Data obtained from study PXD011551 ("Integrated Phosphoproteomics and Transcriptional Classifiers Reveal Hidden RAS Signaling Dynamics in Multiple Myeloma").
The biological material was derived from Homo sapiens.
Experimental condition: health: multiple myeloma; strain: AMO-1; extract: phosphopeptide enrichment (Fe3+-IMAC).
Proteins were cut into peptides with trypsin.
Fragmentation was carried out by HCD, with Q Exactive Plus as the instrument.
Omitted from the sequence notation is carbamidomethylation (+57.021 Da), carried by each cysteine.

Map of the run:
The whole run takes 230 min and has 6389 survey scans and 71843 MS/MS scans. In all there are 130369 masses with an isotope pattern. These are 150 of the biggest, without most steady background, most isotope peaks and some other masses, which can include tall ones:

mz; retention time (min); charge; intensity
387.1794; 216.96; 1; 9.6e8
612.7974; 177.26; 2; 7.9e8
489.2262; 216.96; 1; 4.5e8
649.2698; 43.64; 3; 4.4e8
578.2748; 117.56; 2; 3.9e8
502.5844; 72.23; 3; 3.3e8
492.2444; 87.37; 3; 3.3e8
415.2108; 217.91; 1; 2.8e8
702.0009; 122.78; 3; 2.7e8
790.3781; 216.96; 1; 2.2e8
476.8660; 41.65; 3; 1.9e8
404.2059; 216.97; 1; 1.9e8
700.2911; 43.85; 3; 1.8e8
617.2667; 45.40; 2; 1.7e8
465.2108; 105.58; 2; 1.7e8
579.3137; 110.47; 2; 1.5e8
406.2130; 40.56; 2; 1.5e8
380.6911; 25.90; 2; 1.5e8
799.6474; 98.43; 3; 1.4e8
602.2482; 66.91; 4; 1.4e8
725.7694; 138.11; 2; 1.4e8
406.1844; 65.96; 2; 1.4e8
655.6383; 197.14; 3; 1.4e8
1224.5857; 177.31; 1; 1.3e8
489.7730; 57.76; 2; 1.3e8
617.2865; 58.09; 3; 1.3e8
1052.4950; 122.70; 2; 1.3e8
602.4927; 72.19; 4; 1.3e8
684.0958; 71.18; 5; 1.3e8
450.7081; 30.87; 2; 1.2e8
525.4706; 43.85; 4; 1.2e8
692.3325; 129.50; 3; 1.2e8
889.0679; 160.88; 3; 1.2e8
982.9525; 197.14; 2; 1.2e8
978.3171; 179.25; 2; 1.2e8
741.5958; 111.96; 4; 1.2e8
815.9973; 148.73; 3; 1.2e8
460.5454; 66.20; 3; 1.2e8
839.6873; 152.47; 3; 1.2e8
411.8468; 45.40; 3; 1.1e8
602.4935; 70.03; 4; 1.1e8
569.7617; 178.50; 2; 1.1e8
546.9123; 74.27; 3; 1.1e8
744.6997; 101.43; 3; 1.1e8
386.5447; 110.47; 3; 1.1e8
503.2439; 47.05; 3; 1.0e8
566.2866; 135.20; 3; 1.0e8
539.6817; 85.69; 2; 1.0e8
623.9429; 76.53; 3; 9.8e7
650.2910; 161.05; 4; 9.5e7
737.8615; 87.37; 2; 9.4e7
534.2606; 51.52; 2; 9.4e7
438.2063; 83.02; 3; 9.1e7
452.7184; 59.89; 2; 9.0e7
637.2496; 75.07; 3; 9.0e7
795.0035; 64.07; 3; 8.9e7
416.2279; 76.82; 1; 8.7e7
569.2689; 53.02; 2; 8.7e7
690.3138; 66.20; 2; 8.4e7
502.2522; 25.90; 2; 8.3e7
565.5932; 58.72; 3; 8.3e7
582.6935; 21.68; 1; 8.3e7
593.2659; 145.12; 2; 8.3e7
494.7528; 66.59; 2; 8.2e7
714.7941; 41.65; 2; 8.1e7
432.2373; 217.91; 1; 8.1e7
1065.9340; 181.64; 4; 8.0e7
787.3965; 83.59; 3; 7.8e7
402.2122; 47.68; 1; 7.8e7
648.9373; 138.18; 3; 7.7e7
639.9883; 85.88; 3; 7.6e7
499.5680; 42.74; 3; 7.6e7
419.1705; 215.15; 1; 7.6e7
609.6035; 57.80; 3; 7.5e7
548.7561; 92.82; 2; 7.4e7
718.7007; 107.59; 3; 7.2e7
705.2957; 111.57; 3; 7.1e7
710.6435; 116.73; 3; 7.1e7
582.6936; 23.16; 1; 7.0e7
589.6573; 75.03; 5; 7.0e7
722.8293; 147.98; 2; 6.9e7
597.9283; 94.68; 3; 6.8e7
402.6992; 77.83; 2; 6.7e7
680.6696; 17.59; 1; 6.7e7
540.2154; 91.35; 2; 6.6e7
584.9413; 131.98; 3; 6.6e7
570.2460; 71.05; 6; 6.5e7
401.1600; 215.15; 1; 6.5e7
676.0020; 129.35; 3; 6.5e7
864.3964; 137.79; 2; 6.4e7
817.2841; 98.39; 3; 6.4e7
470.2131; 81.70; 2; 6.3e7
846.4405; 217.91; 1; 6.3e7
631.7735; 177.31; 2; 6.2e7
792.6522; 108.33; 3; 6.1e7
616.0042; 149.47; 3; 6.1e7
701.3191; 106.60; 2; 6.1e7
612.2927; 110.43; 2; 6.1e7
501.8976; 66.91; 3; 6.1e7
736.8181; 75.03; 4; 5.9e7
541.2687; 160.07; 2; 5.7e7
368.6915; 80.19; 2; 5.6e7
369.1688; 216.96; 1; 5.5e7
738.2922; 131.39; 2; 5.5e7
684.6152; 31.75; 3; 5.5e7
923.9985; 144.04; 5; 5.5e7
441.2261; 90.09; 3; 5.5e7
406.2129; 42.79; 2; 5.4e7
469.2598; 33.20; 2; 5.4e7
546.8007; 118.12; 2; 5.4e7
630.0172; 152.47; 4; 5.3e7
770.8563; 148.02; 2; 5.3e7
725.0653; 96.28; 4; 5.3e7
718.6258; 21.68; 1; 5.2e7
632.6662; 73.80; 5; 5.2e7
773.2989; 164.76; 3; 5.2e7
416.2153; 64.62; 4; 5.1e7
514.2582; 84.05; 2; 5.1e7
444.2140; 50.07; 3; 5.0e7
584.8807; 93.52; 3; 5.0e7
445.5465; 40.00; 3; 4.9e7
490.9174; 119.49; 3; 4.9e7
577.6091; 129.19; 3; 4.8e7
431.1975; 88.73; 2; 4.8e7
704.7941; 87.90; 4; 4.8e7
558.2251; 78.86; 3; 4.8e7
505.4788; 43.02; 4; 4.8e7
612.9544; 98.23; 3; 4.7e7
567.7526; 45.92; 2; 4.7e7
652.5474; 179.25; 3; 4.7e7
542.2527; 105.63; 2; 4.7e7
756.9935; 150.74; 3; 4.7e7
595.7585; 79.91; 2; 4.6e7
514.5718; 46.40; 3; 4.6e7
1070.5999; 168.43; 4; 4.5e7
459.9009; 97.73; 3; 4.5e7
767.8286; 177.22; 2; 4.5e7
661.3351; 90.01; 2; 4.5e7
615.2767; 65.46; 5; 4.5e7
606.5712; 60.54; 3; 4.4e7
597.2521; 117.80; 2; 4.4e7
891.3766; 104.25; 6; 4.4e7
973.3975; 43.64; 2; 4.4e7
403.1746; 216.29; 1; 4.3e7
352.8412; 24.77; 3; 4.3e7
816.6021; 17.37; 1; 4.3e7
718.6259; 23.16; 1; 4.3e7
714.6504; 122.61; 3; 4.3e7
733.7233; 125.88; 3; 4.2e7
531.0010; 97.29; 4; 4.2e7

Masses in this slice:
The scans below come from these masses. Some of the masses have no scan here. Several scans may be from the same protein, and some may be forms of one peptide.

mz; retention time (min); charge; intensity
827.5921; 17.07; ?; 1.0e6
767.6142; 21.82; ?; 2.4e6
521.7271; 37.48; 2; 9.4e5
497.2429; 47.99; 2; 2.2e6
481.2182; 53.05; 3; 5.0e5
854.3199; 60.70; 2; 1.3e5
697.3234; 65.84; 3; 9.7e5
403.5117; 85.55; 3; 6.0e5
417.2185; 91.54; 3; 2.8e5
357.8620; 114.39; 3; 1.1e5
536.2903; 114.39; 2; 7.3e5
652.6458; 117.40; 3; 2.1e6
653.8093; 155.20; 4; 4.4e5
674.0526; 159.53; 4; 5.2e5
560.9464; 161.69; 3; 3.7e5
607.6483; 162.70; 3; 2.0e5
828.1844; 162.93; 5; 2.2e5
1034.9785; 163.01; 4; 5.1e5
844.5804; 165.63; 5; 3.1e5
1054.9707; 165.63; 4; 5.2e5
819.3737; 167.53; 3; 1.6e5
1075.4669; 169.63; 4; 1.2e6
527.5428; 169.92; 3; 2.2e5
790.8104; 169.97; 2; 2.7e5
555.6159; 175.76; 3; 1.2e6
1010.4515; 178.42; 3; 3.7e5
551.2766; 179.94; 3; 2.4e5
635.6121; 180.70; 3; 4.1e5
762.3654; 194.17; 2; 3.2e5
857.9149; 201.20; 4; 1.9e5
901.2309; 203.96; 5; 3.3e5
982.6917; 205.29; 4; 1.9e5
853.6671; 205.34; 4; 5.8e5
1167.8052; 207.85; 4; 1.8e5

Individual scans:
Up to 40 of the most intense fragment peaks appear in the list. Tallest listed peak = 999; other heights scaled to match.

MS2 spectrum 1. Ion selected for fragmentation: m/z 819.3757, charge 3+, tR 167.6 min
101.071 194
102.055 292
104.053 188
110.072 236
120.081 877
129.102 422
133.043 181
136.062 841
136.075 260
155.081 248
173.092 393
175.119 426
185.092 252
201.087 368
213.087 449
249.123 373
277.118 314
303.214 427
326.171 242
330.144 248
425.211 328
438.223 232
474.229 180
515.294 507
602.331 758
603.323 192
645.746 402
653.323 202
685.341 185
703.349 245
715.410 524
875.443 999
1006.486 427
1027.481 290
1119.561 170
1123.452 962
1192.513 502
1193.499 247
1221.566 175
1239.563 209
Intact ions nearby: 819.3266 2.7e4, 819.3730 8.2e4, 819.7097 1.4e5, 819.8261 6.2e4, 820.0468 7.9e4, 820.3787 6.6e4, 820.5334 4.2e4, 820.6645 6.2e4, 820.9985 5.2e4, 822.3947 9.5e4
Matched peaks: 303.214 [y2 +RK], 515.294 [y4 +PD], 602.331 [y5 +S], 715.410 [y6 +L], 875.443 [y7 +C], 438.223 [y7++], 1006.486 [y8 +M], 1119.561 [y9 +L], 201.087 [b2 +EA], 703.349 [b6], 129.102 [y1-H2O], 330.144 [b3-H2O], 685.341 [b6-H2O], 1027.481 [b10-H3PO4], 1239.563 [b12-H3PO4], 102.055 [a1], 173.092 [a2], 185.092 [int PS], 213.087 [int PD], 326.171 [int PDL], 101.071 [Q immonium], 104.053 [M immonium], 120.081 [F immonium], 133.043 [C(cam) immonium]
Top hit: EAFAQRPSS[Phospho]APDLMCLSPDRK - uncertain, 60%; else EAFAQRPS[Phospho]SAPDLMCLSPDRK - uncertain, 40%
The site of the modification is ambiguous.
Protein: M-phase inducer phosphatase 2 (CDC25B, P30305)

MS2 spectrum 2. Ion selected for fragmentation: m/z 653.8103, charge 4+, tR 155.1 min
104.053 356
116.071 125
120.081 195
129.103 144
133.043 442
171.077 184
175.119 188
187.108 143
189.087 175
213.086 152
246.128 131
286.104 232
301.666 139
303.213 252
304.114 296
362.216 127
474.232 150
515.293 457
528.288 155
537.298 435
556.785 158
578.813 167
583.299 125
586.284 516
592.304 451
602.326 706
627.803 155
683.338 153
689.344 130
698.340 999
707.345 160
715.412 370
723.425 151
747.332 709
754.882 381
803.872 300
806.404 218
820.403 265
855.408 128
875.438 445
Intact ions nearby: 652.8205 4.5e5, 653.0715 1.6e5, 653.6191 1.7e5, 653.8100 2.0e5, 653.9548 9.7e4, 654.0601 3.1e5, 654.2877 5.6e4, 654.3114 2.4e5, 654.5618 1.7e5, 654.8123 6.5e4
Matched peaks: 303.213 [y2 +RK], 515.293 [y4 +PD], 602.326 [y5 +S], 301.666 [y5++], 715.412 [y6 +L], 875.438 [y7 +C], 747.332 [b13++], 803.872 [b14++ +L], 129.103 [y1-H2O], 556.785 [b10-H3PO4++], 592.304 [b11-H3PO4++], 698.340 [b13-H3PO4++], 754.882 [b14-H3PO4++], 820.403 [b15-H3PO4++], 213.086 [int PD], 104.053 [M immonium], 120.081 [F immonium], 133.043 [C(cam) immonium]
Top hit: REAFAQRPS[Phospho]SAPDLMCLSPDRK - uncertain, 45%; else REAFAQRPSS[Phospho]APDLMCLSPDRK - uncertain, 45%
The site of the modification is ambiguous.
Protein: M-phase inducer phosphatase 2 (CDC25B, P30305)

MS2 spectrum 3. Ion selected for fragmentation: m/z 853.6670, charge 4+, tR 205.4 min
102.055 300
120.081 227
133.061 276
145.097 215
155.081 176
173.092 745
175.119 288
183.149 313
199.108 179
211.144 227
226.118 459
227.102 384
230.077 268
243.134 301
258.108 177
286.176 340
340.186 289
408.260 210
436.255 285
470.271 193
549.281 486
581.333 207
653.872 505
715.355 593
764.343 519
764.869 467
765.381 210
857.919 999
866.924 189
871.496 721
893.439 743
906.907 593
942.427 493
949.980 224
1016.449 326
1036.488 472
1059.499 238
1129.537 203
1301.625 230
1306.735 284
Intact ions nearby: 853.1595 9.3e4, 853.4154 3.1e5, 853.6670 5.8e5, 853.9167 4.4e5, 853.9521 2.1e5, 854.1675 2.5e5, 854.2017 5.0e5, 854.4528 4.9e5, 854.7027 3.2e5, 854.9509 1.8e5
Matched peaks: 175.119 [y1 +R], 549.281 [y5], 1036.488 [y10], 764.343 [y14++], 906.907 [y17++ +GEV], 942.427 [y18++ +A], 173.092 [b2 +TA], 286.176 [b3 +L], 715.355 [b8], 1059.499 [b12], 1301.625 [b14 +LE], 857.919 [y17-H3PO4++], 893.439 [y18-H3PO4++], 949.980 [y19-H3PO4++], 155.081 [b2-H2O], 145.097 [a2], 183.149 [int LP-CO], 199.108 [int PT], 211.144 [int LP], 226.118 [int PGA], 243.134 [int EL], 258.108 [int AGE], 102.055 [E immonium], 120.081 [F immonium]
Top hit: TALPTSGSSAGELELLAGEVPARS[Phospho]PGAFDMSGVR with an M+1 precursor - probable, 90%
Protein: Epsin-1 (EPN1, Q9Y6I3)

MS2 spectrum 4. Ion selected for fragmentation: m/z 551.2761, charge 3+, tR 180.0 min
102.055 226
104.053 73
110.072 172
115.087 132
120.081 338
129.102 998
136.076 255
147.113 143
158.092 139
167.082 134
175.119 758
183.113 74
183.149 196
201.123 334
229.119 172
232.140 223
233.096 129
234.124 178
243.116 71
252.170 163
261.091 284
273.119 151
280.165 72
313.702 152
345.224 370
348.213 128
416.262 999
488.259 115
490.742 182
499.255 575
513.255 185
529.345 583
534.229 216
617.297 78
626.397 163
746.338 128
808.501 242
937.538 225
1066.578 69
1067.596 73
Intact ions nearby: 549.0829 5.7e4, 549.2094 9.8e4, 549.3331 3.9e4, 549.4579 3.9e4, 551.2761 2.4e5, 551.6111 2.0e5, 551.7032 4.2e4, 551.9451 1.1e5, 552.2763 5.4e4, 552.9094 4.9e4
Matched peaks: 175.119 [y1 +R], 232.140 [y2 +G], 345.224 [y3 +L], 416.262 [y4 +A], 529.345 [y5 +L], 626.397 [y6 +P], 313.702 [y6++], 617.297 [b5], 746.338 [b6 +E], 158.092 [y1-NH3], 348.213 [y7-H3PO4++], 808.501 [y8-H3PO4], 937.538 [y9-H3PO4], 243.116 [b2-NH3], 513.255 [b9-H3PO4++], 201.123 [int EV-CO], 229.119 [int EV], 233.096 [int ME-CO], 261.091 [int ME], 102.055 [E immonium], 104.053 [M immonium]
Top hit: KMEVEELS[Phospho]PLALGR - secure, 99%
Protein: M-phase inducer phosphatase 2 (CDC25B, P30305)

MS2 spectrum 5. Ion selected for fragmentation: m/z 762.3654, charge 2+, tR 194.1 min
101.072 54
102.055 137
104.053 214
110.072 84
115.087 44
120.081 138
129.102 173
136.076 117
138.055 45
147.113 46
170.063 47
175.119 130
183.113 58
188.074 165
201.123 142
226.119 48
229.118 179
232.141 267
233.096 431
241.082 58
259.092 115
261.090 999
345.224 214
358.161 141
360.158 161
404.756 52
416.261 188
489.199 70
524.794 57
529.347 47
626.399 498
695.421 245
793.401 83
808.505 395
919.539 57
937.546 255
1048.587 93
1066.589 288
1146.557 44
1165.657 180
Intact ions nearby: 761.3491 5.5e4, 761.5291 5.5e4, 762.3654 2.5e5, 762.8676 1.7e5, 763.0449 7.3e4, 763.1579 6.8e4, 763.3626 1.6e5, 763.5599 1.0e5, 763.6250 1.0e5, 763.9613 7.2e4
Relative to scan 4, this peptide measures about 128.09 Da lighter. Shared peaks include that scan's y1, y2, y3, y4, y5 and y6. Moved by the same mass: that scan's b5 to 489.199 (b4 here).
Matched peaks: 175.119 [y1 +R], 232.141 [y2 +G], 345.224 [y3 +L], 416.261 [y4 +A], 529.347 [y5 +L], 626.399 [y6 +P], 793.401 [y7 +S[Phospho]], 261.090 [b2 +ME], 360.158 [b3 +V], 489.199 [b4 +E], 695.421 [y7-H3PO4], 808.505 [y8-H3PO4], 404.756 [y8-H3PO4++], 937.546 [y9-H3PO4], 1066.589 [y10-H3PO4], 1146.557 [y10-H2O], 1165.657 [y11-H3PO4], 233.096 [a2], 201.123 [int EV-CO], 229.118 [int EV], 241.082 [int EE-H2O], 259.092 [int EE], 358.161 [int EVE], 102.055 [E immonium], 104.053 [M immonium]
Top hit: MEVEELS[Phospho]PLALGR - secure, 99%
Protein: M-phase inducer phosphatase 2 (CDC25B, P30305)

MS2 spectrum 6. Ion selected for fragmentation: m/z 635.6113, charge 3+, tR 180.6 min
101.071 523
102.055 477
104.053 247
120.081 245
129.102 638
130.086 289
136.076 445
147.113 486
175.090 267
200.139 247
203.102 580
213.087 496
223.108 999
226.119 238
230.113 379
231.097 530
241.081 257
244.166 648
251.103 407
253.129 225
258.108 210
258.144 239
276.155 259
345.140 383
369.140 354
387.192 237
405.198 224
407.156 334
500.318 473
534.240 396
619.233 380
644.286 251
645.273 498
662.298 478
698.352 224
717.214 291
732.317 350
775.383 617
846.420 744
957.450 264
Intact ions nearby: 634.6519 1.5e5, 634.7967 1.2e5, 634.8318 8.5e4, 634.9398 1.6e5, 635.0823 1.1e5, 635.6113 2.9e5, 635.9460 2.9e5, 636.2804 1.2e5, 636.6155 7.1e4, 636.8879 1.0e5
Matched peaks: 147.113 [y1 +K], 276.155 [y2 +E], 405.198 [y3 +E], 203.102 [y3++], 534.240 [y4 +E], 662.298 [y5 +Q], 775.383 [y6 +I], 846.420 [y7 +A], 251.103 [b2 +SY], 717.214 [b6], 129.102 [y1-H2O], 130.086 [y1-NH3], 258.144 [y2-H2O], 644.286 [y5-H2O], 645.273 [y5-NH3], 957.450 [y8-NH3], 407.156 [b4-H3PO4], 619.233 [b6-H3PO4], 732.317 [b7-H3PO4], 223.108 [a2], 213.087 [int PD], 230.113 [int TQ], 258.108 [int QE], 101.071 [Q immonium], 102.055 [E immonium], 136.076 [Y immonium]
Top hit: SYSS[Phospho]PDITQAIQEEEK - favoured, 80%; else SYS[Phospho]SPDITQAIQEEEK - outside chance, 15%
The site of the modification is ambiguous.
Protein: Ubiquitin carboxyl-terminal hydrolase 8 (USP8, P40818)

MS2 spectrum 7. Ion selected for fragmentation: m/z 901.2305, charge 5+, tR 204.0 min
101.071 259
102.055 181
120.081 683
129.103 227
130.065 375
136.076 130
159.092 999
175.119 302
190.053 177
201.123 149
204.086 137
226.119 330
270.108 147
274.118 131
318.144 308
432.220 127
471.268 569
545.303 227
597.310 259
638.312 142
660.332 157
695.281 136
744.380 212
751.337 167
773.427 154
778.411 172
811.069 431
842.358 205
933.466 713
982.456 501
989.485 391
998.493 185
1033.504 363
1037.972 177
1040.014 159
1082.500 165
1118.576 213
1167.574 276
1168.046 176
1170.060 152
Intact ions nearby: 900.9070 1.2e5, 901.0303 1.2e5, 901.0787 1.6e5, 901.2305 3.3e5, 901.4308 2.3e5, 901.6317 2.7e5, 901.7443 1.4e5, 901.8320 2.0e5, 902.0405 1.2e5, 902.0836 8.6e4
Matched peaks: 175.119 [y1 +R], 471.268 [y4 +PQA], 695.281 [y6 +GS[Phospho]], 842.358 [y7 +F], 982.456 [y17++], 1082.500 [y19++ +AE], 597.310 [y6-H3PO4], 744.380 [y7-H3PO4], 933.466 [y17-H3PO4++], 1037.972 [y18-H2O++], 1033.504 [y19-H3PO4++], 1170.060 [y21-H3PO4++], 318.144 [b3-H2O], 226.119 [int PQ], 274.118 [int SW], 101.071 [Q immonium], 102.055 [E immonium], 120.081 [F immonium], 159.092 [W immonium]
Top hit: STFWGPQPWEGRPPATGLVSWAEPEQRPEASVQFGS[Phospho]PQAR with an M+1 precursor - uncertain, 60%
Protein: Transmembrane protein C16orf54 (C16orf54, Q6UWD8), if the peptide is right

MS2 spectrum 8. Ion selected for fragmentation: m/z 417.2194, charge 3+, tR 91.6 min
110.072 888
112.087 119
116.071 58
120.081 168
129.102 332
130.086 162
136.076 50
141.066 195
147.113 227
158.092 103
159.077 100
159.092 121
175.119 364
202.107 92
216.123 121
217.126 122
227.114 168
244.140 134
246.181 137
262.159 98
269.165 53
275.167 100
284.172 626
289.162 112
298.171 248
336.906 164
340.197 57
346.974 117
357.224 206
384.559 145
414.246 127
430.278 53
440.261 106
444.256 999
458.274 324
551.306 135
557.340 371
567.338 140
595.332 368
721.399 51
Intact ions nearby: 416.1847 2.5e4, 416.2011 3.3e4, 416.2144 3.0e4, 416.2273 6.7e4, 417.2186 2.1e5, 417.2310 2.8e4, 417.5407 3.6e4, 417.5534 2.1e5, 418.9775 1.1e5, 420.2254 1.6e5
Matched peaks: 175.119 [y1 +R], 244.140 [b2 +SR], 357.224 [b3 +L], 458.274 [b4 +T], 595.332 [b5 +H], 298.171 [b5++], 158.092 [y1-NH3], 444.256 [y4-H3PO4], 557.340 [y5-H3PO4], 227.114 [b2-NH3], 340.197 [b3-NH3], 440.261 [b4-H2O], 289.162 [b5-H2O++], 430.278 [a4], 567.338 [a5], 384.559 [prec-H3PO4+++], 110.072 [H immonium], 112.087 [R-NH3 immonium]
Top hit: SRLTHLS[Phospho]LSR - favoured, 70%; else SRLTHLSLS[Phospho]R - outside chance, 25%
The site of the modification is ambiguous.
Protein: M-phase inducer phosphatase 2 (CDC25B, P30305)

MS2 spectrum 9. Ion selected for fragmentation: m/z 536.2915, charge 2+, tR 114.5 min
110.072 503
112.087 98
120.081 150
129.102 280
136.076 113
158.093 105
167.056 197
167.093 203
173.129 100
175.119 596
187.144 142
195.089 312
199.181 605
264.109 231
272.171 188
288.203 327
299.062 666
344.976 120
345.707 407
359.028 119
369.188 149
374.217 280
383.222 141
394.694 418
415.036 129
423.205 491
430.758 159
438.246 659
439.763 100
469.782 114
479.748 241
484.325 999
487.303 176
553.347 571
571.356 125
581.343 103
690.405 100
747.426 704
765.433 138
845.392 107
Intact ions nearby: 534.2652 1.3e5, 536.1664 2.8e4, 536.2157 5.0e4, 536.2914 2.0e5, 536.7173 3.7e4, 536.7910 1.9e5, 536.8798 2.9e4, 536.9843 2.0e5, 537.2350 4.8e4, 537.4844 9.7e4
Matched peaks: 175.119 [y1 +R], 288.203 [y2 +L], 484.325 [y4 +PV], 394.694 [y6++ +HS[Phospho]], 423.205 [y7++ +G], 479.748 [y8++ +L], 158.093 [y1-NH3], 553.347 [y5-H3PO4], 690.405 [y6-H3PO4], 345.707 [y6-H3PO4++], 747.426 [y7-H3PO4], 374.217 [y7-H3PO4++], 430.758 [y8-H3PO4++], 199.181 [a2], 487.303 [prec-H3PO4++], 167.093 [int GH-CO], 195.089 [int GH], 110.072 [H immonium], 112.087 [R-NH3 immonium]
Top hit: LLGHS[Phospho]PVLR - secure, 99%
Protein: M-phase inducer phosphatase 2 (CDC25B, P30305)

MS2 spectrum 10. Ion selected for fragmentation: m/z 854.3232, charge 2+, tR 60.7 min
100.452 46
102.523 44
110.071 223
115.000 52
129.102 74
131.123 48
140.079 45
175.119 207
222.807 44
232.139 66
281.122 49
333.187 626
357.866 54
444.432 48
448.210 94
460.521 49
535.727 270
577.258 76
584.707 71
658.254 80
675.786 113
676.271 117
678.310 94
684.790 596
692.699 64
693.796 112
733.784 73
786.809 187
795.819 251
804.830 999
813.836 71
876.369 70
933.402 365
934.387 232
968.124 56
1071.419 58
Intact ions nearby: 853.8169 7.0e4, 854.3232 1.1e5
Matched peaks: none made
Top hit: no confident match

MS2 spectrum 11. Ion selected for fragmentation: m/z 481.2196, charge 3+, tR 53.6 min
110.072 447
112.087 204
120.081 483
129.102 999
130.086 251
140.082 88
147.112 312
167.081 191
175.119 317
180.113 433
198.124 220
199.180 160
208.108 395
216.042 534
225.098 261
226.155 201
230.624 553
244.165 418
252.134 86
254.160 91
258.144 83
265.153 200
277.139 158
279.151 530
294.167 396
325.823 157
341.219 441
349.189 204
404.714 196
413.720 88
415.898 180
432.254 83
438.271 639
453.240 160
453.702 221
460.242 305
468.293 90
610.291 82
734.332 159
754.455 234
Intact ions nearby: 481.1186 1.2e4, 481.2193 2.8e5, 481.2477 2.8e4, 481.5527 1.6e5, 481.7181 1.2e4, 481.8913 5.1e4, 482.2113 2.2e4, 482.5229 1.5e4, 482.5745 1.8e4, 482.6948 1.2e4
Matched peaks: 147.112 [y1 +K], 225.098 [b2 +SH], 610.291 [b6], 129.102 [y1-H2O], 130.086 [y1-NH3], 258.144 [y2-NH3], 110.072 [H immonium], 216.042 [Y(ph) immonium]
Top hit: SHNSALY[Phospho]SQVQK - favoured, 65%; else SHNSALYS[Phospho]QVQK - outside chance, 20%
The site of the modification is ambiguous.
Protein: Docking protein 1 (DOK1, Q99704)

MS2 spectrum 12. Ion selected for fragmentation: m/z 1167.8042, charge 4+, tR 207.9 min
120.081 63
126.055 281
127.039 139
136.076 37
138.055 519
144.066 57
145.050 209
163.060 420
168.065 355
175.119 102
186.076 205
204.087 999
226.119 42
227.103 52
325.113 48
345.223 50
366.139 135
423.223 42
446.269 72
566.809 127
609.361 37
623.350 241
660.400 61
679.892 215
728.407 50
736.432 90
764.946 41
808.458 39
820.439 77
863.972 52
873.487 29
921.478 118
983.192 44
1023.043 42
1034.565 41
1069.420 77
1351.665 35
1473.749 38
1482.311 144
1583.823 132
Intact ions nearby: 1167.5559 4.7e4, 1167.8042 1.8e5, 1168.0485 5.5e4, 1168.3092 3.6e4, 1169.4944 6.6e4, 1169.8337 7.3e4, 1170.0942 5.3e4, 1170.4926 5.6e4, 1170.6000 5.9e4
Matched peaks: 175.119 [y1 +R], 345.223 [y3 +GL], 446.269 [y4 +T], 660.400 [y6 +TL], 820.439 [y7 +C], 921.478 [y8 +T], 1034.565 [y9 +L], 566.809 [b10++], 623.350 [b11++ +L], 679.892 [b12++ +L], 736.432 [b13++ +L], 764.946 [b14++ +G], 808.458 [b15++ +S], 863.972 [b16-H2O++], 138.055 [oxonium HexNAc fragment], 144.066 [oxonium HexNAc fragment], 168.065 [oxonium HexNAc-2H2O], 186.076 [oxonium HexNAc-H2O], 204.087 [oxonium HexNAc], 366.139 [oxonium HexHexNAc], 1482.311 [Y0++], 1583.823 [Y1++]
Top hit: LSLHRPALEDLLLGSEAN[Glycan:HexNAc2Hex8]LTCTLTGLR with an M+2 precursor - probable, 90%
Protein: Immunoglobulin heavy constant alpha 1 (IGHA1, P01876) (or a close relative)

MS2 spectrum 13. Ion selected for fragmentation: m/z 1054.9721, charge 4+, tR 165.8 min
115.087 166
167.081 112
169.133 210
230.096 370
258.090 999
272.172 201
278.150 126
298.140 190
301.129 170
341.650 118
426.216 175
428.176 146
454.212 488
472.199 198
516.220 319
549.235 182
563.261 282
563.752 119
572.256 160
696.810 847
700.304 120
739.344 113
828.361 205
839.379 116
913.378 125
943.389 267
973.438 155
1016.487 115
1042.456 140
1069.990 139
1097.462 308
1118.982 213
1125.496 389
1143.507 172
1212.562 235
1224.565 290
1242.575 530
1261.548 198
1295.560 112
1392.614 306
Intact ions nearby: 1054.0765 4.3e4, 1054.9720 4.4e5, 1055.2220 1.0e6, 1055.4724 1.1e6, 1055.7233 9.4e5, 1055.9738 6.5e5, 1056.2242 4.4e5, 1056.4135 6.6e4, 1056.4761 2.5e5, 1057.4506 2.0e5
Matched peaks: 272.172 [y2 +PR], 913.378 [y7], 1097.462 [y9 +PS], 549.235 [y9++], 1295.560 [y11 +PT], 1392.614 [y12 +P], 696.810 [y12++], 839.379 [y15++ +PST], 1118.982 [y20++], 1261.548 [y23++ +PST], 301.129 [b2 +HY], 516.220 [b4 +TN], 700.304 [b6 +PS], 828.361 [b7 +Q], 943.389 [b8 +D], 472.199 [b8++], 1042.456 [b9 +V], 1143.507 [b10 +T], 572.256 [b10++], 1242.575 [b11 +V], 1069.990 [y20-H3PO4++], 1212.562 [y23-H3PO4++], 341.650 [b6-H2O++], 1125.496 [b10-H2O], 1224.565 [b11-H2O], 230.096 [int PC-CO], 258.090 [int PC], 428.176 [int PSQD], 454.212 [int VPCP]
Top hit: HYTNPSQDVTVPCPVPSTPPTPS[Phospho]PSTPPTPSPSCCHPR - uncertain, 50%; else HYTNPSQDVTVPCPVPSTPPT[Phospho]PSPSTPPTPSPSCCHPR - outside chance, 35%
The site of the modification is ambiguous.
Protein: Immunoglobulin heavy constant alpha 1 (IGHA1, P01876)

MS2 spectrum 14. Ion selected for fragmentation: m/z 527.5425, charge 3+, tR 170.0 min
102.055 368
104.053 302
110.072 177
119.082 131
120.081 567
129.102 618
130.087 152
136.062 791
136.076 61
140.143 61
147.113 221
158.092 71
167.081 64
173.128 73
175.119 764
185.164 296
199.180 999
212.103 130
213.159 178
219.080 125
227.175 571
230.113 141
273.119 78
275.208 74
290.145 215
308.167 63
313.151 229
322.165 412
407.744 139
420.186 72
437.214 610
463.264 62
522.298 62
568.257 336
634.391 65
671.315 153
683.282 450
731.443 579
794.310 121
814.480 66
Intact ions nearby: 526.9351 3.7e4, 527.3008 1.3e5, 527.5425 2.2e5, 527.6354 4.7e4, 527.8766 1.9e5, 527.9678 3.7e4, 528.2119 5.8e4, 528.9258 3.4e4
Matched peaks: 175.119 [y1 +R], 290.145 [y2 +D], 437.214 [y3 +F], 568.257 [y4 +M], 683.282 [y5 +D], 158.092 [y1-NH3], 273.119 [y2-NH3], 420.186 [y3-NH3], 794.310 [y6-H2O], 671.315 [b6-H3PO4], 102.055 [E immonium], 104.053 [M immonium], 120.081 [F immonium]
Top hit: KMNDS[Phospho]LEDMFDR - secure, 99%
Protein: DNA endonuclease RBBP8 (RBBP8, Q99708)

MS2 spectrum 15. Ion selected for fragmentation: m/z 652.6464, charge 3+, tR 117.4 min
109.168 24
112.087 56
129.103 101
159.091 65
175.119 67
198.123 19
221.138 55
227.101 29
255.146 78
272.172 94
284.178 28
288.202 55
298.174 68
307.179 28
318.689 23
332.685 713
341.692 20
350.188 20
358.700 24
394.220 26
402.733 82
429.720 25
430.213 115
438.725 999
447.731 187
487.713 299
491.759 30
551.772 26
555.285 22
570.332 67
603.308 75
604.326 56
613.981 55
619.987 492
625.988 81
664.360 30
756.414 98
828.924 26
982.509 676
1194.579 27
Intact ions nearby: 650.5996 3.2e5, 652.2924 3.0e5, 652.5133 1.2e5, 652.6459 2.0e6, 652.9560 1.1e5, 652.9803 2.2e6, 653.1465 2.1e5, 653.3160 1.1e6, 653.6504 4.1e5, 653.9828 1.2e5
Matched peaks: 175.119 [y1 +R], 272.172 [y2 +P], 570.332 [y5 +GLQ], 756.414 [y6 +W], 982.509 [y8 +PE], 491.759 [y8++], 1194.579 [y10 +PD], 221.138 [b3++ +RQR], 298.174 [b5++ +PG], 487.713 [b8++ +S[Phospho]PD], 255.146 [y2-NH3], 664.360 [b6-H3PO4], 332.685 [b6-H3PO4++], 438.725 [b8-H3PO4++], 551.772 [b10-H3PO4++], 619.987 [prec-H3PO4+++], 227.101 [int PE], 112.087 [R-NH3 immonium], 159.091 [W immonium]
Top hit: RQRPGS[Phospho]PDPEWGLQPR - secure, 99%
Protein: Transmembrane protein C16orf54 (C16orf54, Q6UWD8)

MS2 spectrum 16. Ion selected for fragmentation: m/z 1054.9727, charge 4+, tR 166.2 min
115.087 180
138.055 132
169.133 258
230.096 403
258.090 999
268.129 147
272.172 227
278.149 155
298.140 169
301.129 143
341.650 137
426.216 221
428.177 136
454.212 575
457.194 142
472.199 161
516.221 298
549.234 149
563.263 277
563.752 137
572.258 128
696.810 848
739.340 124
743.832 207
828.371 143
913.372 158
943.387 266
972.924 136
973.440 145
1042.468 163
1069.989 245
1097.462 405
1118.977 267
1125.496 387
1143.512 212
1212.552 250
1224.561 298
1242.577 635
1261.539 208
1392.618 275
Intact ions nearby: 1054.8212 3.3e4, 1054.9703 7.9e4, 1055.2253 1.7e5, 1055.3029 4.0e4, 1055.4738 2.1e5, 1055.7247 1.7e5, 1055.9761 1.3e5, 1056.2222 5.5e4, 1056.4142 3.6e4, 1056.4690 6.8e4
Matched peaks: 272.172 [y2 +PR], 913.372 [y7], 457.194 [y7++], 1097.462 [y9 +PS], 549.234 [y9++], 1392.618 [y12 +PPT], 696.810 [y12++], 1118.977 [y20++], 1261.539 [y23++ +PST], 301.129 [b2 +HY], 516.221 [b4 +TN], 828.371 [b7 +PSQ], 943.387 [b8 +D], 472.199 [b8++], 1042.468 [b9 +V], 1143.512 [b10 +T], 572.258 [b10++], 1242.577 [b11 +V], 1069.989 [y20-H3PO4++], 1212.552 [y23-H3PO4++], 298.140 [b5-H2O++], 341.650 [b6-H2O++], 1125.496 [b10-H2O], 563.752 [b10-NH3++], 1224.561 [b11-H2O], 230.096 [int PC-CO], 258.090 [int PC], 428.177 [int PSQD], 454.212 [int VPCP]
Top hit: HYTNPSQDVTVPCPVPSTPPTPS[Phospho]PSTPPTPSPSCCHPR - uncertain, 40%; else HYTNPSQDVTVPCPVPSTPPT[Phospho]PSPSTPPTPSPSCCHPR - outside chance, 30%; else HYTNPSQDVTVPCPVPSTPPTPSPST[Phospho]PPTPSPSCCHPR - outside chance, 15%; else HYTNPSQDVTVPCPVPSTPPTPSPS[Phospho]TPPTPSPSCCHPR - outside chance, 5%
The site of the modification is ambiguous.
Protein: Immunoglobulin heavy constant alpha 1 (IGHA1, P01876)

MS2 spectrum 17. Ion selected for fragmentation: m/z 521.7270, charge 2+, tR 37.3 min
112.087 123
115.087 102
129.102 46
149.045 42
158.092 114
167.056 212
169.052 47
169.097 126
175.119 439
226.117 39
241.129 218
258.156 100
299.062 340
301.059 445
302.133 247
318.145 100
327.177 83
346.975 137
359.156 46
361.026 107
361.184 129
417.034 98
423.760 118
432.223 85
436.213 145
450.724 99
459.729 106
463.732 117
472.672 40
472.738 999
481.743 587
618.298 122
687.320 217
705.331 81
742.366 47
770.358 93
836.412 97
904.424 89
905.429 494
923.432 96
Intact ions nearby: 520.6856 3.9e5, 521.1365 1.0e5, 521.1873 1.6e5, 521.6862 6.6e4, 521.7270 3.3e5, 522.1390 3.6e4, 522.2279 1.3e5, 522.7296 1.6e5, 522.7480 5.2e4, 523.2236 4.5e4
Matched peaks: 175.119 [y1 +R], 361.184 [y3 +GE], 432.223 [y4 +A], 618.298 [y5 +W], 258.156 [b2 +TR], 158.092 [y1-NH3], 687.320 [y6-H3PO4], 241.129 [b2-NH3], 327.177 [b3-H3PO4], 770.358 [b7-H3PO4], 472.738 [prec-H3PO4++], 112.087 [R-NH3 immonium]
Top hit: TRS[Phospho]WAGER - secure, 99%
Protein: M-phase inducer phosphatase 2 (CDC25B, P30305)

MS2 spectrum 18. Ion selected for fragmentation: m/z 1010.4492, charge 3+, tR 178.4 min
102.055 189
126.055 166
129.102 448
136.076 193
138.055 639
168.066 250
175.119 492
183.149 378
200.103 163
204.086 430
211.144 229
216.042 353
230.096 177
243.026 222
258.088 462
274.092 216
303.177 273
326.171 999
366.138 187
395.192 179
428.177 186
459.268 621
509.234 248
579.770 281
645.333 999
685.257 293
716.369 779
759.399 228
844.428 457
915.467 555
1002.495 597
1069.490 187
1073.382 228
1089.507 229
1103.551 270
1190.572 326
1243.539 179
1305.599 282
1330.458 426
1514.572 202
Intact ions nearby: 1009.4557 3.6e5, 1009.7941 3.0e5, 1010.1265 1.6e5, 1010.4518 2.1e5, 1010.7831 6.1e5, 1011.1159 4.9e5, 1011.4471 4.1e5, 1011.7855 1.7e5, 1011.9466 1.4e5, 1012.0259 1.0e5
Matched peaks: 175.119 [y1 +R], 303.177 [y2 +Q], 459.268 [y4 +GV], 645.333 [y6 +GE], 716.369 [y7 +A], 844.428 [y8 +Q], 915.467 [y9 +A], 1002.495 [y10 +S], 1103.551 [y11 +T], 1190.572 [y12 +S], 1305.599 [y13 +D], 1069.490 [b10], 1514.572 [b13 +YS[Phospho]D], 1089.507 [y21-H3PO4++], 183.149 [int PL-CO], 200.103 [int AQ], 211.144 [int PL], 326.171 [int DPL], 428.177 [int PSQD], 685.257 [int PCPSQD], 102.055 [E immonium], 136.076 [Y immonium]
Top hit: IAPCPSQDSLYS[Phospho]DPLDSTSAQAGEGVQR - uncertain, 60%; else IAPCPSQDS[Phospho]LYSDPLDSTSAQAGEGVQR - outside chance, 15%; else IAPCPSQDSLY[Phospho]SDPLDSTSAQAGEGVQR - outside chance, 15%; else IAPCPS[Phospho]QDSLYSDPLDSTSAQAGEGVQR - outside chance, 5%
The site of the modification is ambiguous.
Protein: Docking protein 1 (DOK1, Q99704)

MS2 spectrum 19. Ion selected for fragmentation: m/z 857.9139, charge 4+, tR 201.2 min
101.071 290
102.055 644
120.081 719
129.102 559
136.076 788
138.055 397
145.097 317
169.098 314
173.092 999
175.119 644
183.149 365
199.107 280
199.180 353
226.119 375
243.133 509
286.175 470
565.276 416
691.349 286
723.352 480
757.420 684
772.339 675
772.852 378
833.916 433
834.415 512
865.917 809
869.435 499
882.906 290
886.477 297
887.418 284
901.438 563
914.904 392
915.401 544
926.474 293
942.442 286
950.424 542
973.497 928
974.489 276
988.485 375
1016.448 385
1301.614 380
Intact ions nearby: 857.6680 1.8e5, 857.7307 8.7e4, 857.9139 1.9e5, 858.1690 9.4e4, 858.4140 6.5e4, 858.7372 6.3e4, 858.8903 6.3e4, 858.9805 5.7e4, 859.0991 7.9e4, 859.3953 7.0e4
Matched peaks: 175.119 [y1 +R], 565.276 [y5], 772.339 [y14++], 914.904 [y17++ +GEV], 950.424 [y18++ +A], 173.092 [b2 +TA], 286.175 [b3 +L], 1301.614 [b14], 834.415 [y8-CH4SO], 988.485 [y10-CH4SO], 723.352 [y14-H3PO4++], 865.917 [y17-H3PO4++], 882.906 [y17-CH4SO++], 901.438 [y18-H3PO4++], 145.097 [a2], 226.119 [int PGA], 102.055 [E immonium], 120.081 [F immonium], 915.401 [y17++ isotope]
Top hit: TALPTSGSSAGELELLAGEVPARS[Phospho]PGAFDM[Oxidation]SGVR with an M+2 precursor - uncertain, 60%
Protein: Epsin-1 (EPN1, Q9Y6I3), if the peptide is right

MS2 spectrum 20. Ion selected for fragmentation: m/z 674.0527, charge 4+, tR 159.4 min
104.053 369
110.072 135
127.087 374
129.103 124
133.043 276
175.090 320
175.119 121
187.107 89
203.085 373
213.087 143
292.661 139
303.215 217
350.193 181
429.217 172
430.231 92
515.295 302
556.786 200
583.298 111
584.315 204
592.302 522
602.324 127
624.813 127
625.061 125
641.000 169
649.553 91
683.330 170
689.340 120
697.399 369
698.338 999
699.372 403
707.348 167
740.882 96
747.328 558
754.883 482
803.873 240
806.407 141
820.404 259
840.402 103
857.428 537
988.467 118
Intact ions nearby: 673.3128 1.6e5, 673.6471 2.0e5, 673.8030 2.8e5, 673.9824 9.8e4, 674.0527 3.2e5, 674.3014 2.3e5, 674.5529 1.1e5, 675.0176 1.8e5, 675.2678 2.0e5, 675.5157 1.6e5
Matched peaks: 303.215 [y2 +RK], 515.295 [y4 +PD], 430.231 [b7++], 747.328 [b13++], 803.873 [b14++ +L], 129.103 [y1-H2O], 584.315 [y5-H3PO4], 292.661 [y5-H3PO4++], 697.399 [y6-H3PO4], 857.428 [y7-H3PO4], 429.217 [y7-H3PO4++], 988.467 [y8-H3PO4], 556.786 [b10-H3PO4++], 592.302 [b11-H3PO4++], 698.338 [b13-H3PO4++], 754.883 [b14-H3PO4++], 820.404 [b15-H3PO4++], 213.087 [int PD], 104.053 [M immonium], 133.043 [C(cam) immonium]
Top hit: REAFAQRPSS[Phospho]APDLMCLS[Phospho]PDRK with an M+1 precursor - uncertain, 50%; else REAFAQRPS[Phospho]SAPDLMCLS[Phospho]PDRK with an M+1 precursor - uncertain, 40%
The site of the modification is ambiguous.
Protein: M-phase inducer phosphatase 2 (CDC25B, P30305)

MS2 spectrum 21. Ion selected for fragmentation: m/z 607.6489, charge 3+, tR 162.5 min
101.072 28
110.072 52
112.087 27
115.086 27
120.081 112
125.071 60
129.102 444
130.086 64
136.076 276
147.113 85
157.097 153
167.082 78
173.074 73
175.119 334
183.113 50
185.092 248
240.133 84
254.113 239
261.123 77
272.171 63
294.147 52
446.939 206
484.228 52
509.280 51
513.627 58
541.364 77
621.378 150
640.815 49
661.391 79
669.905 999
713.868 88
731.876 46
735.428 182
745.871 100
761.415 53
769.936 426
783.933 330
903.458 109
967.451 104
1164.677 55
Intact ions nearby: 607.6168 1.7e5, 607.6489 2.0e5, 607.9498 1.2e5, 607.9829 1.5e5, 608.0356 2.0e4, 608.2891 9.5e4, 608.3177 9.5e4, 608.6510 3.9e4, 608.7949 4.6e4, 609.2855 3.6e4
Matched peaks: 175.119 [y1 +R], 541.364 [y9++], 621.378 [y10++ +C], 669.905 [y11++ +P], 735.428 [y12++ +M], 185.092 [b2 +SP], 661.391 [y11-NH3++], 769.936 [y13-H3PO4++], 167.082 [b2-H2O], 254.113 [b3-H3PO4], 157.097 [a2], 112.087 [R-NH3 immonium]
Top hit: SPS[Phospho]MPCSVIRPILKR - probable, 85%
Protein: M-phase inducer phosphatase 2 (CDC25B, P30305)

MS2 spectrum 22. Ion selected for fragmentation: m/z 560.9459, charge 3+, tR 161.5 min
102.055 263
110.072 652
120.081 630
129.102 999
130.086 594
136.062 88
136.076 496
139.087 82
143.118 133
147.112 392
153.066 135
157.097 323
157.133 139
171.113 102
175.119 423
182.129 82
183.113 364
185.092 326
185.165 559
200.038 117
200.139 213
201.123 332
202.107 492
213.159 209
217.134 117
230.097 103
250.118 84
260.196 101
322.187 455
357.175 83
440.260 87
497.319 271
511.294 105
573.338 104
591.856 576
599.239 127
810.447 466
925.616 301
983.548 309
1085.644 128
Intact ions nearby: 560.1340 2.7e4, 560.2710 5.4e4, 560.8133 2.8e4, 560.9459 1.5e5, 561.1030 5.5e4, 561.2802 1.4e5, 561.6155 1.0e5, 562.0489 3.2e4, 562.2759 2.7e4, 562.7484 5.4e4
Matched peaks: 147.112 [y1 +K], 260.196 [y2 +L], 925.616 [y8], 1085.644 [y9 +C], 591.856 [y10++ +P], 185.092 [b2 +SP], 129.102 [y1-H2O], 130.086 [y1-NH3], 157.097 [a2]
Top hit: SPS[Phospho]M[Oxidation]PCSVIRPILK - uncertain, 60%; else S[Phospho]PSM[Oxidation]PCSVIRPILK - outside chance, 30%
The site of the modification is ambiguous.
Protein: M-phase inducer phosphatase 2 (CDC25B, P30305)

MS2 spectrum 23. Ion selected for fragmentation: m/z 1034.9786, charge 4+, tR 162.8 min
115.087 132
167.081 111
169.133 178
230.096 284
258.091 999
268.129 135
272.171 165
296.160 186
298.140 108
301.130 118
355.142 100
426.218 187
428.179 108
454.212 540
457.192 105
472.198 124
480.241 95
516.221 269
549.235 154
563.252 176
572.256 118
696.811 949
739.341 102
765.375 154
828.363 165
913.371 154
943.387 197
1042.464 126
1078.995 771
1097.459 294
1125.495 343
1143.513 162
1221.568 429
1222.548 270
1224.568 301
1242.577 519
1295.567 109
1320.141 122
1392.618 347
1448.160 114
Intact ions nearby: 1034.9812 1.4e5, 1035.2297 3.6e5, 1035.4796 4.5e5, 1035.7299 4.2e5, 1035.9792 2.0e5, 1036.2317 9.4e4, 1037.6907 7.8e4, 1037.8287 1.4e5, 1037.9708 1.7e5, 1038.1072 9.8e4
Matched peaks: 272.171 [y2 +PR], 913.371 [y7], 457.192 [y7++], 1097.459 [y9 +PS], 549.235 [y9++], 1295.567 [y11 +PT], 1392.618 [y12 +P], 696.811 [y12++], 1078.995 [y20++], 1221.568 [y23++ +PST], 1448.160 [y27++], 301.130 [b2 +HY], 516.221 [b4 +TN], 828.363 [b7 +PSQ], 943.387 [b8 +D], 472.198 [b8++], 1042.464 [b9 +V], 1143.513 [b10 +T], 572.256 [b10++], 1242.577 [b11 +V], 1125.495 [b10-H2O], 563.252 [b10-H2O++], 1224.568 [b11-H2O], 230.096 [int PC-CO], 258.091 [int PC], 296.160 [int TPP], 355.142 [int PCP], 428.179 [int PSQD], 454.212 [int VPCP]
Top hit: HYTNPSQDVTVPCPVPSTPPTPSPSTPPTPSPSCCHPR - probable, 90%
Protein: Immunoglobulin heavy constant alpha 1 (IGHA1, P01876)

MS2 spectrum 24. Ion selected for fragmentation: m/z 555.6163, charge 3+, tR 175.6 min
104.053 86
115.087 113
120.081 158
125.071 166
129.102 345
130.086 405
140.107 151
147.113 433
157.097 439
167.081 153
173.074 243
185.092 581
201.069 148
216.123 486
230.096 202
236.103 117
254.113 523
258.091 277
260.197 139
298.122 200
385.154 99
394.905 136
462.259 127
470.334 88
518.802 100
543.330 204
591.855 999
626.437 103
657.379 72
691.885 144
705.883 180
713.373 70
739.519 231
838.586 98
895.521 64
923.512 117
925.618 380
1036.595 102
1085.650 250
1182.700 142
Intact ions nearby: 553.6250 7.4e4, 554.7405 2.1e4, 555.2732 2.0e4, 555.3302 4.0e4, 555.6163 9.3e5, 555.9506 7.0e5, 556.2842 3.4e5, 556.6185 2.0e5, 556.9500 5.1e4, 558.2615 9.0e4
Compared with scan 21, this peptide measures about 156.10 Da lighter. The peaks in common include scan 21's b2. Moved by the same mass, divided by the ion's charge: that scan's y10++ to 543.330 (y9++ here), y11++ to 591.855 (y10++ here), y12++ to 657.379 (y11++ here).
Matched peaks: 147.113 [y1 +K], 260.197 [y2 +L], 470.334 [y4 +PI], 626.437 [y5 +R], 739.519 [y6 +I], 838.586 [y7 +V], 925.618 [y8 +S], 1085.650 [y9 +C], 543.330 [y9++], 1182.700 [y10 +P], 591.855 [y10++], 657.379 [y11++ +M], 185.092 [b2 +SP], 129.102 [y1-H2O], 130.086 [y1-NH3], 691.885 [y12-H3PO4++], 167.081 [b2-H2O], 254.113 [b3-H3PO4], 385.154 [b4-H3PO4], 157.097 [a2], 230.096 [int PC-CO], 258.091 [int PC], 713.373 [int PCSVIR], 104.053 [M immonium]
Top hit: SPS[Phospho]MPCSVIRPILK - favoured, 80%; else S[Phospho]PSMPCSVIRPILK - outside chance, 20%
The site of the modification is ambiguous.
Protein: M-phase inducer phosphatase 2 (CDC25B, P30305)

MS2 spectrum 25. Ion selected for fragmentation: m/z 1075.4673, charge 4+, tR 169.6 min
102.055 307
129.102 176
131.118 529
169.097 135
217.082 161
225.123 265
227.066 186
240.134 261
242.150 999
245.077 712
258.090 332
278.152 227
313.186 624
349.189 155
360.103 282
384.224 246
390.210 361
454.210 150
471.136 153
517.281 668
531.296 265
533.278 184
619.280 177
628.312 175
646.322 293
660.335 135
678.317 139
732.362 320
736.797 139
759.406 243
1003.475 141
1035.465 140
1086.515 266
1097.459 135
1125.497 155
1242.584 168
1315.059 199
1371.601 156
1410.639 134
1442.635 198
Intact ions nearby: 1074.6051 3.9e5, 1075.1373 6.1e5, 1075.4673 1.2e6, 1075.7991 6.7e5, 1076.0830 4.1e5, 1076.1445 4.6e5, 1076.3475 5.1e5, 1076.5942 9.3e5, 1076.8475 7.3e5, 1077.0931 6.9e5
Matched peaks: none made
Top hit: no confident match

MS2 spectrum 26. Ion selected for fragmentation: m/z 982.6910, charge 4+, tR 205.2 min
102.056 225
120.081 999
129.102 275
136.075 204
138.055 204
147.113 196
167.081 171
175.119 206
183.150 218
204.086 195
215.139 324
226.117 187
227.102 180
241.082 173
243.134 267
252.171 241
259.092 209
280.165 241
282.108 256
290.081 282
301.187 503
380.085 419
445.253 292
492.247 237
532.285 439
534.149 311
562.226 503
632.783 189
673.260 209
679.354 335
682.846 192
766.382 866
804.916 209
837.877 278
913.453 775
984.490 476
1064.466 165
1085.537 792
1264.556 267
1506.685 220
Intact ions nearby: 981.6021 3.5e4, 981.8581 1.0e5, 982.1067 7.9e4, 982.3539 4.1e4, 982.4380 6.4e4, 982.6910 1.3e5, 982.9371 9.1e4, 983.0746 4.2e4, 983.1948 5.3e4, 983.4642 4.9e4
Matched peaks: 175.119 [y1 +R], 445.253 [y4 +GVN], 532.285 [y5 +S], 679.354 [y6 +F], 766.382 [y7 +S], 913.453 [y8 +F], 984.490 [y9 +A], 1085.537 [y10 +T], 837.877 [y15++], 243.134 [b2 +IE], 1064.466 [b9], 1264.556 [b11 +AE], 632.783 [b11++], 1506.685 [b13 +LE], 682.846 [y13-H3PO4++], 215.139 [a2], 241.082 [int EE-H2O], 259.092 [int EE], 290.081 [int EC], 380.085 [int PDS[Phospho]], 534.149 [int CEED], 102.056 [E immonium], 120.081 [F immonium]
Top hit: IENDQQHQAAELECEEDVIPDS[Phospho]PITAFSFSGVNR with an M+2 precursor - probable, 90%
Protein: DNA endonuclease RBBP8 (RBBP8, Q99708)

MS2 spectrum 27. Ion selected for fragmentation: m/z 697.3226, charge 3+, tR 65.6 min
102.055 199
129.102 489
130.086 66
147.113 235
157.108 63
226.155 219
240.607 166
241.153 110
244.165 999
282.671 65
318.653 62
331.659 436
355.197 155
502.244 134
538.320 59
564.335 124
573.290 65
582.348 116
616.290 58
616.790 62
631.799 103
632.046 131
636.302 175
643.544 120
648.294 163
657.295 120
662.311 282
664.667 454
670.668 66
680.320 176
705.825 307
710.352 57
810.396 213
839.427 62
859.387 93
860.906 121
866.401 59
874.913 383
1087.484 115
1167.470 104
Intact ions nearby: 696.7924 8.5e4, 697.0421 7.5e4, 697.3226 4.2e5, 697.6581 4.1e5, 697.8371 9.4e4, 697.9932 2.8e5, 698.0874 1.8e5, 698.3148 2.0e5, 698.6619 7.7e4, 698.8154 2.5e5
Matched peaks: 147.113 [y1 +K], 244.165 [y2 +P], 502.244 [y4 +EE], 573.290 [y5 +A], 1087.484 [y9], 657.295 [y11++ +PE], 705.825 [y12++ +P], 157.108 [b2++ +RR], 240.607 [b3++ +S[Phospho]], 680.320 [b5 +VT], 859.387 [b14++], 129.102 [y1-H2O], 130.086 [y1-NH3], 226.155 [y2-H2O], 355.197 [y3-H2O], 648.294 [y11-H2O++], 241.153 [b4-H3PO4++], 582.348 [b5-H3PO4], 662.311 [b5-H2O], 331.659 [b5-H2O++], 710.352 [b12-H3PO4++], 810.396 [b14-H3PO4++], 874.913 [b15-H3PO4++], 664.667 [prec-H3PO4+++], 102.055 [E immonium]
Top hit: RRS[Phospho]VTPPEEQQEAEEPK - secure, 98%
Protein: M-phase inducer phosphatase 2 (CDC25B, P30305)

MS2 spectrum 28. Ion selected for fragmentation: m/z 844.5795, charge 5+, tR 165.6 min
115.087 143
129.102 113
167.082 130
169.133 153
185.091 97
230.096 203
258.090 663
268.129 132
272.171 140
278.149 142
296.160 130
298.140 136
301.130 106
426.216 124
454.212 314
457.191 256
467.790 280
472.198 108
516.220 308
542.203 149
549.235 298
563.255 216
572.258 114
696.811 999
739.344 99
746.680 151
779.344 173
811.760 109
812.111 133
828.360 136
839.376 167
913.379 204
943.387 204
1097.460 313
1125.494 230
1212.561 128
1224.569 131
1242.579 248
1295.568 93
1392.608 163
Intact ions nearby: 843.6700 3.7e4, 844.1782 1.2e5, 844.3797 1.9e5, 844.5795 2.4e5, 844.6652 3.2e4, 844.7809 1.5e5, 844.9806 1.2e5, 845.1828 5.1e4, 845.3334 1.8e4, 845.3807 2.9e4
Matched peaks: 272.171 [y2 +PR], 913.379 [y7], 457.191 [y7++], 1097.460 [y9 +PS], 549.235 [y9++], 1295.568 [y11 +PT], 1392.608 [y12 +P], 696.811 [y12++], 839.376 [y15++ +PST], 301.130 [b2 +HY], 516.220 [b4 +TN], 828.360 [b7 +PSQ], 943.387 [b8 +D], 472.198 [b8++], 572.258 [b10++ +VT], 1242.579 [b11 +V], 1212.561 [y23-H3PO4++], 298.140 [b5-H2O++], 1125.494 [b10-H2O], 563.255 [b10-H2O++], 1224.569 [b11-H2O], 167.082 [int PS-H2O], 185.091 [int PS], 230.096 [int PC-CO], 258.090 [int PC], 278.149 [int TPP-H2O], 296.160 [int TPP], 454.212 [int VPCP]
Top hit: HYTNPSQDVTVPCPVPSTPPTPS[Phospho]PSTPPTPSPSCCHPR with an M+2 precursor - outside chance, 30%; else HYTNPSQDVTVPCPVPST[Phospho]PPTPSPSTPPTPSPSCCHPR with an M+2 precursor - outside chance, 25%; else HYTNPSQDVTVPCPVPSTPPT[Phospho]PSPSTPPTPSPSCCHPR with an M+2 precursor - outside chance, 20%; else HYTNPSQDVTVPCPVPS[Phospho]TPPTPSPSTPPTPSPSCCHPR with an M+2 precursor - outside chance, 15%
The site of the modification is ambiguous.
Protein: Immunoglobulin heavy constant alpha 1 (IGHA1, P01876)

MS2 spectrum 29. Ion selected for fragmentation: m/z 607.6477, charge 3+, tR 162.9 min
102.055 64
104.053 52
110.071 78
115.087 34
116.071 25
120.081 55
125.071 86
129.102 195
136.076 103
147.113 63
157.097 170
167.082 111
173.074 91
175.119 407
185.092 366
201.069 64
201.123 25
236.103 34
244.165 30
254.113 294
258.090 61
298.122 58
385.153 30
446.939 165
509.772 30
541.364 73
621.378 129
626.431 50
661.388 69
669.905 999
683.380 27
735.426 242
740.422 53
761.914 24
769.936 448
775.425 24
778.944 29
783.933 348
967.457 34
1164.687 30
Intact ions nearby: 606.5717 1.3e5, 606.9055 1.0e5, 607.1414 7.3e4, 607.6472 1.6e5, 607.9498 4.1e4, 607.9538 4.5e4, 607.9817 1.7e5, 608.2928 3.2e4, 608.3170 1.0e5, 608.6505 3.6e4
Same precursor as scan 21 and at about the same time. Recurring here: that scan's b2, y1, y9++, y10++, y11++ and y12++.
Matched peaks: 175.119 [y1 +R], 626.431 [y5], 541.364 [y9++], 621.378 [y10++ +C], 669.905 [y11++ +P], 735.426 [y12++ +M], 185.092 [b2 +SP], 661.388 [y11-NH3++], 769.936 [y13-H3PO4++], 167.082 [b2-H2O], 254.113 [b3-H3PO4], 385.153 [b4-H3PO4], 157.097 [a2], 258.090 [int PC], 104.053 [M immonium]
Top hit: SPS[Phospho]MPCSVIRPILKR - uncertain, 60%; else S[Phospho]PSMPCSVIRPILKR - uncertain, 40%
The site of the modification is ambiguous.
Protein: M-phase inducer phosphatase 2 (CDC25B, P30305)

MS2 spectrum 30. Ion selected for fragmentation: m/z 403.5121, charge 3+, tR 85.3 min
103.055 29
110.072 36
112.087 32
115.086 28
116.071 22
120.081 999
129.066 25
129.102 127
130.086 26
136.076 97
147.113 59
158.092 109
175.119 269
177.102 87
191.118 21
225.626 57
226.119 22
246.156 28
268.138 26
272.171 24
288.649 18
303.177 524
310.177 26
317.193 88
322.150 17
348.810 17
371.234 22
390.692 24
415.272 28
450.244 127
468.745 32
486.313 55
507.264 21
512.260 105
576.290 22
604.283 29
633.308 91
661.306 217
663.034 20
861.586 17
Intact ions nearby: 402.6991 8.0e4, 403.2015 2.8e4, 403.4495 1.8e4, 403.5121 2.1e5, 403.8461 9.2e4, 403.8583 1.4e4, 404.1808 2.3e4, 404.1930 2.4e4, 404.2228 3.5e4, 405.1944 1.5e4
Matched peaks: 175.119 [y1 +R], 246.156 [y2 +A], 303.177 [y3 +G], 450.244 [y4 +F], 225.626 [y4++], 507.264 [y5 +G], 158.092 [y1-NH3], 633.308 [y7-H3PO4], 390.692 [y8-H3PO4++], 468.745 [y9-H3PO4++], 512.260 [y10-H3PO4++], 604.283 [b6-H3PO4], 661.306 [b7-H3PO4], 129.066 [int GA], 112.087 [R-NH3 immonium], 120.081 [F immonium]
Top hit: SSRFS[Phospho]GGFGAR - secure, 98%
Protein: ATP-dependent RNA helicase DDX3X (DDX3X, O00571)

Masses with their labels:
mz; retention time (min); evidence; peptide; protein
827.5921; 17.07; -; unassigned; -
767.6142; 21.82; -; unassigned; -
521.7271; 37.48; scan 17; TRS[Phospho]WAGER; CDC25B
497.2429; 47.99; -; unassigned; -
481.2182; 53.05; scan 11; SHNSALY[Phospho]SQVQK (site uncertain); DOK1
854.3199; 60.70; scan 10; unassigned; -
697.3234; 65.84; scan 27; RRS[Phospho]VTPPEEQQEAEEPK; CDC25B
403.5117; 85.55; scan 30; SSRFS[Phospho]GGFGAR; DDX3X
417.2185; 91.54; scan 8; SRLTHLS[Phospho]LSR (site uncertain); CDC25B
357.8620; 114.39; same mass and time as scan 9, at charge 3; LLGHS[Phospho]PVLR; CDC25B
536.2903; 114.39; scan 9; LLGHS[Phospho]PVLR; CDC25B
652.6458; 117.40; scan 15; RQRPGS[Phospho]PDPEWGLQPR; C16orf54
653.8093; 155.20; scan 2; REAFAQRPS[Phospho]SAPDLMCLSPDRK (site uncertain); CDC25B
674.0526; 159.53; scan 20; REAFAQRPSS[Phospho]APDLMCLS[Phospho]PDRK with an M+1 precursor (site uncertain); CDC25B
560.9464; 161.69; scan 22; SPS[Phospho]M[Oxidation]PCSVIRPILK (site uncertain); CDC25B
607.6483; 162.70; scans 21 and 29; SPS[Phospho]MPCSVIRPILKR; CDC25B
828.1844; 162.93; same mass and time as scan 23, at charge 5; HYTNPSQDVTVPCPVPSTPPTPSPSTPPTPSPSCCHPR; IGHA1
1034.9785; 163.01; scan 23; HYTNPSQDVTVPCPVPSTPPTPSPSTPPTPSPSCCHPR; IGHA1
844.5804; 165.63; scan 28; HYTNPSQDVTVPCPVPSTPPTPS[Phospho]PSTPPTPSPSCCHPR with an M+2 precursor (site uncertain); IGHA1
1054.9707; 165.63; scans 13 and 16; HYTNPSQDVTVPCPVPSTPPTPS[Phospho]PSTPPTPSPSCCHPR (site uncertain); IGHA1
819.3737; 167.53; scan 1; EAFAQRPSS[Phospho]APDLMCLSPDRK (site uncertain); CDC25B
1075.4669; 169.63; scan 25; unassigned; -
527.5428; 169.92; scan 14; KMNDS[Phospho]LEDMFDR; RBBP8
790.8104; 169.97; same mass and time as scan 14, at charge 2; KMNDS[Phospho]LEDMFDR; RBBP8
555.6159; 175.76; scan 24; SPS[Phospho]MPCSVIRPILK (site uncertain); CDC25B
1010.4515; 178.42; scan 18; IAPCPSQDSLYS[Phospho]DPLDSTSAQAGEGVQR (site uncertain); DOK1
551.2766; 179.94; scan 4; KMEVEELS[Phospho]PLALGR; CDC25B
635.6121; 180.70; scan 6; SYSS[Phospho]PDITQAIQEEEK (site uncertain); USP8
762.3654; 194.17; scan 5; MEVEELS[Phospho]PLALGR; CDC25B
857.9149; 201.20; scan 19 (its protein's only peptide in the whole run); TALPTSGSSAGELELLAGEVPARS[Phospho]PGAFDM[Oxidation]SGVR with an M+2 precursor (uncertain); EPN1, if the peptide is right (rests on one peptide)
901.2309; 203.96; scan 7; STFWGPQPWEGRPPATGLVSWAEPEQRPEASVQFGS[Phospho]PQAR with an M+1 precursor (uncertain); C16orf54, if the peptide is right
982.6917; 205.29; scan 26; IENDQQHQAAELECEEDVIPDS[Phospho]PITAFSFSGVNR with an M+2 precursor; RBBP8
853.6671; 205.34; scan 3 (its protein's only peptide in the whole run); TALPTSGSSAGELELLAGEVPARS[Phospho]PGAFDMSGVR with an M+1 precursor; EPN1 (rests on one peptide)
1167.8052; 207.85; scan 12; LSLHRPALEDLLLGSEAN[Glycan:HexNAc2Hex8]LTCTLTGLR with an M+2 precursor; IGHA1 (or a close relative)

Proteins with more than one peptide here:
- Scans 1, 2, 4, 5, 8, 9, 17, 20, 21, 22, 24, 27 and 29: 10 peptides of M-phase inducer phosphatase 2 (CDC25B, P30305). These scans cover residues 83-92, 156-164, 221-255, 321-335, 351-367 and 561-568 of its 580 residues.
- Scans 11 and 18: 2 peptides of Docking protein 1 (DOK1, Q99704). These scans cover residues 305-332 and 443-454 of its 481 residues.
- Scans 12, 13, 16, 23 and 28: 2 peptides of Immunoglobulin heavy constant alpha 1 (IGHA1, P01876). These scans cover residues 89-153 of its 398 residues. 1 of the peptides could also come from a close relative.
- Scans 14 and 26: 2 peptides of DNA endonuclease RBBP8 (RBBP8, Q99708). These scans cover residues 142-175 and 719-730 of its 897 residues.